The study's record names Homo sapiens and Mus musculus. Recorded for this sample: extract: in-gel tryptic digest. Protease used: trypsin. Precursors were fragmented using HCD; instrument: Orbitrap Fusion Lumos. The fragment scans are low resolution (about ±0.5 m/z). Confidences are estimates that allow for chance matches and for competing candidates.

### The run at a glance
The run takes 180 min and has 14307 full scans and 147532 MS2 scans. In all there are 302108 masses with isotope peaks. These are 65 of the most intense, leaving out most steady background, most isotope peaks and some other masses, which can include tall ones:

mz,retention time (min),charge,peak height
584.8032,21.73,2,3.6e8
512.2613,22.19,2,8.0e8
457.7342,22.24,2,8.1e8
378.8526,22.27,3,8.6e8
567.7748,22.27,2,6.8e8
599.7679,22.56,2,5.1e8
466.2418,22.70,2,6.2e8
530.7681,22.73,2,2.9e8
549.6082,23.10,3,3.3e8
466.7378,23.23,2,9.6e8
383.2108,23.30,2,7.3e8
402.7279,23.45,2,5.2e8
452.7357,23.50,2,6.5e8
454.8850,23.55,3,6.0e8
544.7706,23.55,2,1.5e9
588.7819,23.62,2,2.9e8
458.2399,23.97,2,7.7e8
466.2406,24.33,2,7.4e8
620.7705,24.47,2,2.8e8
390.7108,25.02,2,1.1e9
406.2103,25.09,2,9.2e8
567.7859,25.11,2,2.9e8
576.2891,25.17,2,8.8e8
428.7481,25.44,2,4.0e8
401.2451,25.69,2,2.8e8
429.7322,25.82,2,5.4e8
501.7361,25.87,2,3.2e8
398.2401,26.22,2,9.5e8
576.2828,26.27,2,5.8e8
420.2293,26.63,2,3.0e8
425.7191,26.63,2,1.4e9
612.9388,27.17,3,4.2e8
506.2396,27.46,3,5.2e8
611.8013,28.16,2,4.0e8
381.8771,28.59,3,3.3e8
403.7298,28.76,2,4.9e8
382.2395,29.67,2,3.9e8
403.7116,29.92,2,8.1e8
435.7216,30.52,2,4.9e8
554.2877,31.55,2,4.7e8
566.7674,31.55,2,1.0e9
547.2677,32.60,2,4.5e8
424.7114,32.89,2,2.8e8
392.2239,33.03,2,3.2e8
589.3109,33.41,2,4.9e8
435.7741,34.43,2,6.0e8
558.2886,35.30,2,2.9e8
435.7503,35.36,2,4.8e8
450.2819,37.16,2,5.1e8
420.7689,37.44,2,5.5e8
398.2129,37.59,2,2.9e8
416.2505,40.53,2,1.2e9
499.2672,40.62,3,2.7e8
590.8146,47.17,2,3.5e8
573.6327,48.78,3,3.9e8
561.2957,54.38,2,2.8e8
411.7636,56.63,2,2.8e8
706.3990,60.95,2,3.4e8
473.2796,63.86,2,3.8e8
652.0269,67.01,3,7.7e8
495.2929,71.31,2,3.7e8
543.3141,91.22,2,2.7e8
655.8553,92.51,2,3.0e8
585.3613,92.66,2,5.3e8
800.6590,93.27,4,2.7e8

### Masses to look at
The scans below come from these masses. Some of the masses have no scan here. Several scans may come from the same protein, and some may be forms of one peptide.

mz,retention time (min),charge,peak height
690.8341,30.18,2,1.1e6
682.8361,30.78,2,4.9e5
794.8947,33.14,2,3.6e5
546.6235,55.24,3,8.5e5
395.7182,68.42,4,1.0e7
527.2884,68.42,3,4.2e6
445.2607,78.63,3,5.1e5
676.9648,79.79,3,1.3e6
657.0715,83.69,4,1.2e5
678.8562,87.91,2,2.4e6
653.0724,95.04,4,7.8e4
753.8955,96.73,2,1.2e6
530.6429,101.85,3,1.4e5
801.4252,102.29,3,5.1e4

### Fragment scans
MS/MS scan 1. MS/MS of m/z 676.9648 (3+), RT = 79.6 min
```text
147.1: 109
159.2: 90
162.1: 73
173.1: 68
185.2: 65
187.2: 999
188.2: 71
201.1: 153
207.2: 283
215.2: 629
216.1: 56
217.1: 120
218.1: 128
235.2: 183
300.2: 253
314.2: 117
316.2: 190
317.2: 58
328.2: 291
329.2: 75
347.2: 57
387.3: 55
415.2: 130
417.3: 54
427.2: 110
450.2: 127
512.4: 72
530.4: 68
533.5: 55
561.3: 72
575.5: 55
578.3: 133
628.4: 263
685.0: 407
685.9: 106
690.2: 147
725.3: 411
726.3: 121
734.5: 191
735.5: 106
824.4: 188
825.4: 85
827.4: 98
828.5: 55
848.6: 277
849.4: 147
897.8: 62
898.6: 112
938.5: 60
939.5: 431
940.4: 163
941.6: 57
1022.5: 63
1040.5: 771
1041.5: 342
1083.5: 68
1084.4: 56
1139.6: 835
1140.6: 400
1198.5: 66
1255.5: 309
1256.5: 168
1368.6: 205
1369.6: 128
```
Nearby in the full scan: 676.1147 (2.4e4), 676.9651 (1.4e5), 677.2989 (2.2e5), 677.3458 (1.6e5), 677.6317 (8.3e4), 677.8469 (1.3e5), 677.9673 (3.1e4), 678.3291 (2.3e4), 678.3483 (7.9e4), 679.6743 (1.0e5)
Proposed peptides:
1. FSVC(+125.05)VLGDQQHC(+125.05)DEAK | 0.99
Source protein: Large ribosomal subunit protein uL1 (RPL10A, P62906, Homo sapiens)
Assigned peaks: 147.1 is y1, 201.1 is y2-NH3, 207.2 is a2, 217.1 is b2-H2O, 218.1 is y2, 235.2 is b2, 316.2 is b3-H2O, 347.2 is y3, 533.5 is y8-H2O²⁺, 628.4 is y10²⁺, 685.0 is y11²⁺, 690.2 is y5, 725.3 is y12-H2O²⁺, 734.5 is y12²⁺, 827.4 is y6, 828.5 is y6 isotope, 848.6 is y13²⁺, 938.5 is y7-NH3, 1083.5 is y8, 1084.4 is y8 isotope, 1198.5 is y9, 1255.5 is y10, 1256.5 is y10 isotope, 1368.6 is y11, 1369.6 is y11 isotope

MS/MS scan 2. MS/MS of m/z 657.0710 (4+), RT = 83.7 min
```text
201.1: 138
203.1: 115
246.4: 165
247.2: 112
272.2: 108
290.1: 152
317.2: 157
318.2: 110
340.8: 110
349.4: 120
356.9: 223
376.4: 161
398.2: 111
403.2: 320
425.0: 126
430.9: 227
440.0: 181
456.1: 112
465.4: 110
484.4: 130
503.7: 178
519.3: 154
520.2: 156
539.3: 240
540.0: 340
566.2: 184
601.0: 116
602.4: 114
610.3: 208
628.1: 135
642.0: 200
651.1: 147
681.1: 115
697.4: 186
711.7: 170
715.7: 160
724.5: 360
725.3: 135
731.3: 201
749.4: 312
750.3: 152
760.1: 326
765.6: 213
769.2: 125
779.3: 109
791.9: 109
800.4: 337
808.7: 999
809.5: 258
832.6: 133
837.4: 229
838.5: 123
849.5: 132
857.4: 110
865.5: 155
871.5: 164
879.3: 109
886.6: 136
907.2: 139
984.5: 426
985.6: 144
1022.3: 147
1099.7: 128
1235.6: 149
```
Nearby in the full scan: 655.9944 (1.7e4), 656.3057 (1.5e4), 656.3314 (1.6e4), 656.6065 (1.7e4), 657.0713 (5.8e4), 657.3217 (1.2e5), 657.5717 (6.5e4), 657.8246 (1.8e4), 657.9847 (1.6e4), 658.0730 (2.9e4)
Proposed peptides:
1. (+42.01)-QHIVNDM(+15.99)NPGNLHLFINAYNSR | 0.80
Source protein: Protein NDRG1 (NDRG1, Q92597, Homo sapiens), if the peptide is right
Assigned peaks: 376.4 is y3, 403.2 is b3-H2O, 520.2 is b4, 539.3 is y4, 610.3 is y5, 724.5 is y6, 725.3 is y6 isotope, 731.3 is y12²⁺ or b6-H2O, 749.4 is b6, 750.3 is b6 isotope, 760.1 is y13²⁺, 808.7 is y14²⁺, 837.4 is y7, 838.5 is y7 isotope, 865.5 is y15²⁺, 984.5 is y8, 985.6 is y8 isotope

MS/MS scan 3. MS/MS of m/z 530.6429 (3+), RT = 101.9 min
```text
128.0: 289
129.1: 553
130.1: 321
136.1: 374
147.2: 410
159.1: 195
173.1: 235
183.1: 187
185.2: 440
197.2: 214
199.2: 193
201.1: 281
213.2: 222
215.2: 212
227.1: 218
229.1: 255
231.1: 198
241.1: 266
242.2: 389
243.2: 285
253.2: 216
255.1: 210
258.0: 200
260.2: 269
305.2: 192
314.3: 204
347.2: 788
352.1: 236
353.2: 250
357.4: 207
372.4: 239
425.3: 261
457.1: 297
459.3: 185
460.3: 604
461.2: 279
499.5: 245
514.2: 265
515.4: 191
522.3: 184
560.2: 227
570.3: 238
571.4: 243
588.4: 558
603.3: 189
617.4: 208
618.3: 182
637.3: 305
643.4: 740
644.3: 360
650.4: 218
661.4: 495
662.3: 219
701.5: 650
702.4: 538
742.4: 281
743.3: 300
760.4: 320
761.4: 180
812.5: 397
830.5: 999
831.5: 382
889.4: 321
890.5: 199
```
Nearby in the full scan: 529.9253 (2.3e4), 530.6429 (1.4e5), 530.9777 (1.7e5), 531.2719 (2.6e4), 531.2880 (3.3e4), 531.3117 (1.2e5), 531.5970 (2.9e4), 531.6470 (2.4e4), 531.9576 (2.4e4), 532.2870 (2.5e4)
Proposed peptides:
1. (+42.01)-KFLETVELQISLK | 0.40
Source protein: Large ribosomal subunit protein uL1 (RPL10A, P62906, Homo sapiens), if the peptide is right
Assigned peaks: 129.1 is y1-H2O, 147.2 is y1, 242.2 is y2-H2O, 260.2 is y2, 347.2 is y3, 460.3 is y4, 560.2 is b4, 570.3 is y5-H2O, 571.4 is y5-NH3 or y10-H2O²⁺, 588.4 is y5, 637.3 is y11²⁺, 661.4 is b5, 662.3 is b5 isotope, 701.5 is y6, 742.4 is b6-H2O, 760.4 is b6, 761.4 is b6 isotope, 830.5 is y7, 831.5 is y7 isotope, 889.4 is b7, 890.5 is b7 isotope

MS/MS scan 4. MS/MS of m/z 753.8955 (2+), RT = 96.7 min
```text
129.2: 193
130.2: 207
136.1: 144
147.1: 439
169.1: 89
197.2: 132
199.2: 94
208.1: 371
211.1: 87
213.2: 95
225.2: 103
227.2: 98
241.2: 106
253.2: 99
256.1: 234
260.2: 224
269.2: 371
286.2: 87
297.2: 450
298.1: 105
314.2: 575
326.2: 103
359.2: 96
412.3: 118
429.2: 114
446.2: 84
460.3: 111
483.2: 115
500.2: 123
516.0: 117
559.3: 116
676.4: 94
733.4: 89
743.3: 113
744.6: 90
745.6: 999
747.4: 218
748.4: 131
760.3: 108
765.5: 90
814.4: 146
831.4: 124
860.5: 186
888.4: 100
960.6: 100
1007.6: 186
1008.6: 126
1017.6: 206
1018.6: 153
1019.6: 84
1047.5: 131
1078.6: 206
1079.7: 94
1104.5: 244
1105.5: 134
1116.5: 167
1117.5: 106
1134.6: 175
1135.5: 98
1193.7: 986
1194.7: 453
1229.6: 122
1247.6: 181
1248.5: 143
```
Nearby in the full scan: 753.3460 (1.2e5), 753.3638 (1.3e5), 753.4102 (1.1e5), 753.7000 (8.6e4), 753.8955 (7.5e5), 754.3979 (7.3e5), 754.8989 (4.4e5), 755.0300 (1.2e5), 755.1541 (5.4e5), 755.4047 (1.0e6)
Proposed peptides: no reliable match

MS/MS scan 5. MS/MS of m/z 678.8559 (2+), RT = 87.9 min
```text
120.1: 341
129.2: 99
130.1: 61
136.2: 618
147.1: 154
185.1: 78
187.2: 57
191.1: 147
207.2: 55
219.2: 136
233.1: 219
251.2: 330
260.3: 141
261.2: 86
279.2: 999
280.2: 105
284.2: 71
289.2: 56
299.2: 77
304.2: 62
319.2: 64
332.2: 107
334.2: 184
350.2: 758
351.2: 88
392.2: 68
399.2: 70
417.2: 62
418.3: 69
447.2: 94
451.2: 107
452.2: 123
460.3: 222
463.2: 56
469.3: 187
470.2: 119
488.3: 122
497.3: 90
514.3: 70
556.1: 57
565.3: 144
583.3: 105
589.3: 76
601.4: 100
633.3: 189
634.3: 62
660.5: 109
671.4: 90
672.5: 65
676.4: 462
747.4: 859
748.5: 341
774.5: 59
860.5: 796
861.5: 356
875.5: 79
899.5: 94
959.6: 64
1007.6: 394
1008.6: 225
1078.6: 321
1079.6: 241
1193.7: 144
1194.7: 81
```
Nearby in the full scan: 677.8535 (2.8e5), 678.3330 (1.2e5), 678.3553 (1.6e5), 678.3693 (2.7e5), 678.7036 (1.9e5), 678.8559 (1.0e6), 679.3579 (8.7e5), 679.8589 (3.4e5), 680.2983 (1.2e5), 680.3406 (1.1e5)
Proposed peptides:
1. YDAFLASESLIK | 0.99
Source protein: Large ribosomal subunit protein uL1 (RPL10A, P62906, Homo sapiens)
Assigned peaks: 120.1 is imm(F), 129.2 is y1-H2O, 147.1 is y1, 251.2 is a2, 260.3 is y2, 279.2 is b2, 332.2 is b3-H2O, 350.2 is b3, 351.2 is b3 isotope, 460.3 is y4, 469.3 is a4, 497.3 is b4, 589.3 is y5, 676.4 is y6, 747.4 is y7, 748.5 is y7 isotope, 860.5 is y8, 861.5 is y8 isotope, 1007.6 is y9, 1008.6 is y9 isotope, 1078.6 is y10, 1079.6 is y10 isotope, 1193.7 is y11, 1194.7 is y11 isotope

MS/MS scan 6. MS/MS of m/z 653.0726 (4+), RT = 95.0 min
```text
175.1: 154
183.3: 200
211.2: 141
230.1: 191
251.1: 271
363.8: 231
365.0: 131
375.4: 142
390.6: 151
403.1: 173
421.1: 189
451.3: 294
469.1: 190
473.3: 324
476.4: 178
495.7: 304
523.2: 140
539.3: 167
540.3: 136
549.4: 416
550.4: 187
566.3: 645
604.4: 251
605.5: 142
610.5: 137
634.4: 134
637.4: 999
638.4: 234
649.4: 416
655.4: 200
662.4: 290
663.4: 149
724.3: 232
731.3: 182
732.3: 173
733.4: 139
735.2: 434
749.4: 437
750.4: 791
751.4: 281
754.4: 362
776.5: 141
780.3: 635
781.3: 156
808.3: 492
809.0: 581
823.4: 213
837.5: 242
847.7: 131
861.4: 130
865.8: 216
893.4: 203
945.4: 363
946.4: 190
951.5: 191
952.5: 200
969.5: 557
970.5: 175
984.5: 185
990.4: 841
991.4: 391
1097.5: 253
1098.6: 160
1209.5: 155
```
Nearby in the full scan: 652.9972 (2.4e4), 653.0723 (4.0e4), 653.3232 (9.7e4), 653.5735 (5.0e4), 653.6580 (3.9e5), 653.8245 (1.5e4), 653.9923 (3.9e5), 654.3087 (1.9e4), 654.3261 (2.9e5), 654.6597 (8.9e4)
Proposed peptides:
1. (+42.01)-QHIVNDMNPGNLHLFINAYNSR | 0.75
Source protein: Protein NDRG1 (NDRG1, Q92597, Homo sapiens), if the peptide is right
Assigned peaks: 175.1 is y1, 211.2 is b3²⁺, 375.4 is b6²⁺, 421.1 is b3, 539.3 is y4, 549.4 is y9²⁺, 610.5 is y5, 634.4 is b5, 724.3 is y6, 731.3 is y12²⁺ or b6-H2O, 749.4 is b6, 808.3 is y14²⁺, 837.5 is y7, 865.8 is y15²⁺, 984.5 is y8, 1097.5 is y9, 1098.6 is y9 isotope

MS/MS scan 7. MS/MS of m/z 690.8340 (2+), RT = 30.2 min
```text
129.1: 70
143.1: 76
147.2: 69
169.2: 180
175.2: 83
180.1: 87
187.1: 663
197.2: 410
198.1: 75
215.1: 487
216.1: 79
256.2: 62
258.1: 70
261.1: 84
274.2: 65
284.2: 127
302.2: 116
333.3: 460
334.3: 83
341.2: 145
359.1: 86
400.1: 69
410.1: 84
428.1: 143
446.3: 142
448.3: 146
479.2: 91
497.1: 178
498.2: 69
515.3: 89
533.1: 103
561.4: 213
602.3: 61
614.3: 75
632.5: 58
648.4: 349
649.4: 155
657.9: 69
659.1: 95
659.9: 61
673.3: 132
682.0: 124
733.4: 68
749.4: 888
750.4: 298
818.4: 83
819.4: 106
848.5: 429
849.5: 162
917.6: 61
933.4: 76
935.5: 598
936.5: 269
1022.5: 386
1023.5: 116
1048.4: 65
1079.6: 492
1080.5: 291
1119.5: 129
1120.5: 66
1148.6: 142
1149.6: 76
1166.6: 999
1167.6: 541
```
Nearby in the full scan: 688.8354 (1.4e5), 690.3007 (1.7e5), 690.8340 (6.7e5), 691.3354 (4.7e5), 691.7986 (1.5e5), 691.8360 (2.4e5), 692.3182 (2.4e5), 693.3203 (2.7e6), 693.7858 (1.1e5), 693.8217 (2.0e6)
Proposed peptides:
1. (+42.01)-TASGSSVTSLDGTR | 0.75
Source protein: Protein NDRG1 (NDRG1, Q92597, Homo sapiens), if the peptide is right
Assigned peaks: 175.2 is y1, 187.1 is a2, 197.2 is b2-H2O, 215.1 is b2, 258.1 is y2-H2O, 274.2 is a3, 284.2 is b3-H2O, 302.2 is b3, 333.3 is y3, 341.2 is b4-H2O, 359.1 is b4, 428.1 is b5-H2O, 446.3 is b5, 448.3 is y4, 515.3 is b6-H2O, 533.1 is b6, 561.4 is y5, 614.3 is b7-H2O, 632.5 is b7, 648.4 is y6, 649.4 is y6 isotope, 682.0 is prec-H2O²⁺, 733.4 is b8, 749.4 is y7, 750.4 is y7 isotope, 848.5 is y8, 849.5 is y8 isotope, 917.6 is y9-H2O, 933.4 is b10, 935.5 is y9, 936.5 is y9 isotope, 1022.5 is y10, 1023.5 is y10 isotope, 1048.4 is b11, 1079.6 is y11, 1080.5 is y11 isotope, 1148.6 is y12-H2O, 1166.6 is y12, 1167.6 is y12 isotope

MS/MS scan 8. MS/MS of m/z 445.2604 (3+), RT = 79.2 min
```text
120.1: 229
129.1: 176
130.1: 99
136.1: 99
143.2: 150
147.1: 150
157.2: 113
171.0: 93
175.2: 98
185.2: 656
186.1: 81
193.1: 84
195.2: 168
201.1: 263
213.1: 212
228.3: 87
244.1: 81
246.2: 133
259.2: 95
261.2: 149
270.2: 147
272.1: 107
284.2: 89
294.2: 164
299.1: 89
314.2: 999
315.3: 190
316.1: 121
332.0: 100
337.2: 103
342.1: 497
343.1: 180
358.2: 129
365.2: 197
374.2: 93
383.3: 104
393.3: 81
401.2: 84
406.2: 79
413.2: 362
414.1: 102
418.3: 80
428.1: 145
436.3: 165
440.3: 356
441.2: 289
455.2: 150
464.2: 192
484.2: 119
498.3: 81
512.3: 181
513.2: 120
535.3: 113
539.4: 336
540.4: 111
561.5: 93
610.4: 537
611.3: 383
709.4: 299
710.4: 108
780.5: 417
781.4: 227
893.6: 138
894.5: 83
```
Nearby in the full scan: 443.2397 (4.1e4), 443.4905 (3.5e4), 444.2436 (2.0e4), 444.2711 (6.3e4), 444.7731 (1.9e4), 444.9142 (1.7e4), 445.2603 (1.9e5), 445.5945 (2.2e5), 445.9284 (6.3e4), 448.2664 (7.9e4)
Proposed peptides:
1. VLC(+125.05)LAVAVGHVK | 0.99
Source protein: Large ribosomal subunit protein uL1 (RPL10A, P62906, Homo sapiens)
Assigned peaks: 129.1 is y1-H2O, 147.1 is y1, 185.2 is a2, 195.2 is b2-H2O, 213.1 is b2, 246.2 is y2, 270.2 is y5²⁺, 365.2 is y3-H2O, 383.3 is y3, 413.2 is a3, 440.3 is y4, 539.4 is y5, 540.4 is y5 isotope, 561.5 is y10²⁺, 610.4 is y6, 709.4 is y7, 710.4 is y7 isotope, 780.5 is y8, 781.4 is y8 isotope, 893.6 is y9

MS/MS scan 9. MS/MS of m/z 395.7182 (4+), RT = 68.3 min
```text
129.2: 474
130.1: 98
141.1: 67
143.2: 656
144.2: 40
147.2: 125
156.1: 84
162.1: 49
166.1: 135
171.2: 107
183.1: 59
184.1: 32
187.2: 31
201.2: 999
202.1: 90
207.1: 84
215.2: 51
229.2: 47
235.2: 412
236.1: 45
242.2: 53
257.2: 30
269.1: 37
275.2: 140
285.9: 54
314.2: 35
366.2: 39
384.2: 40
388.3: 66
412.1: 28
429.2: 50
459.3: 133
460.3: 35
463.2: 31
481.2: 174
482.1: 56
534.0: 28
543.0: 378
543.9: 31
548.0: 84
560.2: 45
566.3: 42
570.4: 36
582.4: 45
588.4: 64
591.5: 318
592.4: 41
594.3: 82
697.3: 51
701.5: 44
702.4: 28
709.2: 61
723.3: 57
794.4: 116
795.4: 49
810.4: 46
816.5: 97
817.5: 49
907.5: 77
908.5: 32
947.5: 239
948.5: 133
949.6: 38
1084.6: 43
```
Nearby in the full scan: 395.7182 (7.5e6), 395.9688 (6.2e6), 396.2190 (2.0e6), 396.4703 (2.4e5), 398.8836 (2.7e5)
Proposed peptides:
1. AVDIPHMDIEALKK | 0.99
Source protein: Large ribosomal subunit protein uL1 (RPL10A, P62906, Homo sapiens)
Assigned peaks: 129.2 is y1-H2O, 143.2 is a2, 147.2 is y1, 171.2 is b2, 257.2 is y2-H2O, 275.2 is y2, 388.3 is y3, 459.3 is y4, 460.3 is y4 isotope, 543.0 is y9²⁺, 570.4 is y5-H2O, 588.4 is y5, 591.5 is y10²⁺, 701.5 is y6, 816.5 is y7, 817.5 is y7 isotope, 947.5 is y8, 948.5 is y8 isotope, 1084.6 is y9

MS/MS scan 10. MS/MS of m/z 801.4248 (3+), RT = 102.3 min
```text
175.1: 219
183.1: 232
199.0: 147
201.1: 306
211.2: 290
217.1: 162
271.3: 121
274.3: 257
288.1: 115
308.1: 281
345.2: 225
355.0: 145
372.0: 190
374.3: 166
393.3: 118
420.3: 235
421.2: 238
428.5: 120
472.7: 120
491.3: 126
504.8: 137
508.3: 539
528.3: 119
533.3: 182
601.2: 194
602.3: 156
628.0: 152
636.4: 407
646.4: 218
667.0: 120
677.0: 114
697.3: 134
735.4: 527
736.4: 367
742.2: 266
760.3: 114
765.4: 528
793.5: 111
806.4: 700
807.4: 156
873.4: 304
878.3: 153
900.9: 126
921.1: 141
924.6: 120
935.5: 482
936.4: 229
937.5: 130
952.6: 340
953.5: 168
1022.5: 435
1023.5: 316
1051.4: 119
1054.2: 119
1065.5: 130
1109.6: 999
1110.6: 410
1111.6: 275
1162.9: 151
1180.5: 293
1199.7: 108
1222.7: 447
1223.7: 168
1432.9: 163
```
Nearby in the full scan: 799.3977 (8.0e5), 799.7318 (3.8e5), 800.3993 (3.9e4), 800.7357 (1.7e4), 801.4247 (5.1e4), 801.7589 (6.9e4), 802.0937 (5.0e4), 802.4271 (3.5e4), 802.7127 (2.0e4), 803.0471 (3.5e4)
Proposed peptides:
1. EVPLYVN(+0.98)GPPIISSEAVQYAVR | 0.95
Source protein: Kin of IRRE-like protein 1 (KIRREL1, Q96J84, Homo sapiens)
Assigned peaks: 175.1 is y1, 201.1 is a2, 274.3 is y2, 308.1 is b3-H2O, 345.2 is y3, 421.2 is b4-H2O, 491.3 is y4-NH3, 508.3 is y4, 636.4 is y5, 735.4 is y6, 765.4 is y14²⁺, 806.4 is y7, 807.4 is y7 isotope, 873.4 is b8, 900.9 is y17²⁺, 935.5 is y8, 936.4 is y8 isotope, 952.6 is b9-H2O, 1022.5 is y9, 1023.5 is y9 isotope, 1109.6 is y10, 1110.6 is y10 isotope, 1180.5 is b11, 1222.7 is y11, 1223.7 is y11 isotope, 1432.9 is y13

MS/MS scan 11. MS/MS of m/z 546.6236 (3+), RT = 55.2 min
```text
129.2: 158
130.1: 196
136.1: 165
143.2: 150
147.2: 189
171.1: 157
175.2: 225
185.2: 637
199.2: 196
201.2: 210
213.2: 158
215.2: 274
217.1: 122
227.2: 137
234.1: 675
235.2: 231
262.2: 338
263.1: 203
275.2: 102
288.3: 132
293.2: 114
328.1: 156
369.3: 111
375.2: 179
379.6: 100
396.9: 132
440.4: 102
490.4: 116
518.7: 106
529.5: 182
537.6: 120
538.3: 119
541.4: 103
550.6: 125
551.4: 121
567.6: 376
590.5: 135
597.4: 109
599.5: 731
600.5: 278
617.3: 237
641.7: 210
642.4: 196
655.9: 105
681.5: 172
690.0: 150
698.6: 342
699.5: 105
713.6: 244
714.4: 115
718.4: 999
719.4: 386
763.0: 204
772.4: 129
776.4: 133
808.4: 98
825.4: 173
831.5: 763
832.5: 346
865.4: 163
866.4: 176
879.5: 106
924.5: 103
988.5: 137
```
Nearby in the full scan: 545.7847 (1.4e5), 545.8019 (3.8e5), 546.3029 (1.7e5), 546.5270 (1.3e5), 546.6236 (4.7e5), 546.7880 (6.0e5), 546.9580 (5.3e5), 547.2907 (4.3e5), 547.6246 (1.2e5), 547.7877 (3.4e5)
Proposed peptides:
1. (+42.01)-AVDIPHM(+15.99)DIEALKK | 0.85
Source protein: Large ribosomal subunit protein uL1 (RPL10A, P62906, Homo sapiens)
Assigned peaks: 130.1 is y1-NH3, 147.2 is y1, 185.2 is a2, 213.2 is b2, 275.2 is y2, 328.1 is b3, 590.5 is b10²⁺ or y10-H2O²⁺, 599.5 is y10²⁺, 655.9 is y11²⁺, 713.6 is y12²⁺, 763.0 is y13²⁺

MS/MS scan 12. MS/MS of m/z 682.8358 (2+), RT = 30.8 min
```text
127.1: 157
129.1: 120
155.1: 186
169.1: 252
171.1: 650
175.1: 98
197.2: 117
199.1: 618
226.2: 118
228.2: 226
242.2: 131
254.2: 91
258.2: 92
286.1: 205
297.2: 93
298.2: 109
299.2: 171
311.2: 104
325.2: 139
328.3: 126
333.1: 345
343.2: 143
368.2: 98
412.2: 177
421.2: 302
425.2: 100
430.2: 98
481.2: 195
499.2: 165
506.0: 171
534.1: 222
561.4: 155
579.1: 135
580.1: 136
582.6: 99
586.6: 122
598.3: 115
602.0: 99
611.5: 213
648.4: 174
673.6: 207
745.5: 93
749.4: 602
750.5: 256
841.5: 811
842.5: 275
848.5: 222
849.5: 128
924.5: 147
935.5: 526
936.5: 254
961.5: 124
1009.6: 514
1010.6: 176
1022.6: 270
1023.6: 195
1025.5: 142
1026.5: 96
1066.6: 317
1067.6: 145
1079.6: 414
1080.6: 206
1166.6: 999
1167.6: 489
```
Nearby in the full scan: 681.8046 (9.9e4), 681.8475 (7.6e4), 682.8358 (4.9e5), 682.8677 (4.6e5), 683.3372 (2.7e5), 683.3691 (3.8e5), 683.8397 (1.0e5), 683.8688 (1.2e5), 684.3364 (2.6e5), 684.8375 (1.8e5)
Proposed peptides:
1. (+26.02)-TASGSSVTSLDGTR | 0.80
Source protein: Protein NDRG1 (NDRG1, Q92597, Homo sapiens), if the peptide is right
Assigned peaks: 171.1 is a2, 175.1 is y1, 199.1 is b2, 258.2 is a3 or y2-H2O, 286.1 is b3, 325.2 is b4-H2O, 333.1 is y3, 343.2 is b4, 412.2 is b5-H2O, 430.2 is b5, 499.2 is b6-H2O, 561.4 is y5, 598.3 is b7-H2O, 648.4 is y6, 749.4 is y7, 750.5 is y7 isotope, 848.5 is y8, 849.5 is y8 isotope, 935.5 is y9, 936.5 is y9 isotope, 1022.6 is y10, 1023.6 is y10 isotope, 1079.6 is y11, 1080.6 is y11 isotope, 1166.6 is y12, 1167.6 is y12 isotope

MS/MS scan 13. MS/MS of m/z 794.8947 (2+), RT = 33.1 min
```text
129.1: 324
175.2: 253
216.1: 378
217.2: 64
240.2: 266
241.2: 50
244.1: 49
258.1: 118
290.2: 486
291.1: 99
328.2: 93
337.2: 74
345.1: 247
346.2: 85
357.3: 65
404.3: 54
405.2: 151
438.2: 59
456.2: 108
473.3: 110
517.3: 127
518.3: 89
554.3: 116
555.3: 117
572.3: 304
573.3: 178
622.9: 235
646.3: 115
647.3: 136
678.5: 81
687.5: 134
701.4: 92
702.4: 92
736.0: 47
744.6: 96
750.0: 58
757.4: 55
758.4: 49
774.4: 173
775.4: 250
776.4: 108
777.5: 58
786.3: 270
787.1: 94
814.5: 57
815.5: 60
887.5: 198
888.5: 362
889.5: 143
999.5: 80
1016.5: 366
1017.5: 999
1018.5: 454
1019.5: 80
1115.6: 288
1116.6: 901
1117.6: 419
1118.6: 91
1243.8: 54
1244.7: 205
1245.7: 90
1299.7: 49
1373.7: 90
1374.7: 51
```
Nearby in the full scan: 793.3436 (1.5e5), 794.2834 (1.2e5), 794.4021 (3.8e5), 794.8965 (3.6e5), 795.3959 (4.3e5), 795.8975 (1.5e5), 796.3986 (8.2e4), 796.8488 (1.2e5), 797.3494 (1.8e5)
Proposed peptides:
1. KTSSSTSPLEPPSDR | 0.85
Source protein: InaD-like protein (PATJ, Q8NI35, Homo sapiens)
Assigned peaks: 175.2 is y1, 290.2 is y2, 404.3 is b4, 473.3 is b5-H2O, 554.3 is y5-NH3, 786.3 is prec-H2O²⁺, 1115.6 is b11, 1299.7 is b13

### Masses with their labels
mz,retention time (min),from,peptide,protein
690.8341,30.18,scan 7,(+42.01)-TASGSSVTSLDGTR (uncertain),"NDRG1, if the peptide is right"
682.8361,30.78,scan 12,(+26.02)-TASGSSVTSLDGTR (uncertain),"NDRG1, if the peptide is right"
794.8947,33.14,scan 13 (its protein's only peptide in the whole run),KTSSSTSPLEPPSDR,PATJ (rests on one peptide)
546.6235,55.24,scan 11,(+42.01)-AVDIPHM(+15.99)DIEALKK,RPL10A
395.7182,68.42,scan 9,AVDIPHMDIEALKK,RPL10A
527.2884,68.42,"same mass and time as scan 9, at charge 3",AVDIPHMDIEALKK,RPL10A
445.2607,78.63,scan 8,VLC(+125.05)LAVAVGHVK,RPL10A
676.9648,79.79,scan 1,FSVC(+125.05)VLGDQQHC(+125.05)DEAK,RPL10A
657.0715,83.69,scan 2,(+42.01)-QHIVNDM(+15.99)NPGNLHLFINAYNSR (uncertain),"NDRG1, if the peptide is right"
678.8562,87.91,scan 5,YDAFLASESLIK,RPL10A
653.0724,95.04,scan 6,(+42.01)-QHIVNDMNPGNLHLFINAYNSR (uncertain),"NDRG1, if the peptide is right"
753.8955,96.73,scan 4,no label,-
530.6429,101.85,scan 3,(+42.01)-KFLETVELQISLK (only a guess),"RPL10A, if the peptide is right"
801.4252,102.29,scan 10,EVPLYVN(+0.98)GPPIISSEAVQYAVR,KIRREL1

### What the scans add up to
- Scans 1, 5, 8, 9 and 11: 4 peptides of Large ribosomal subunit protein uL1 (RPL10A, P62906, Homo sapiens). These scans cover residues 63-92, 107-118 and 162-173 of its 217 residues. Scan 3 may belong here too.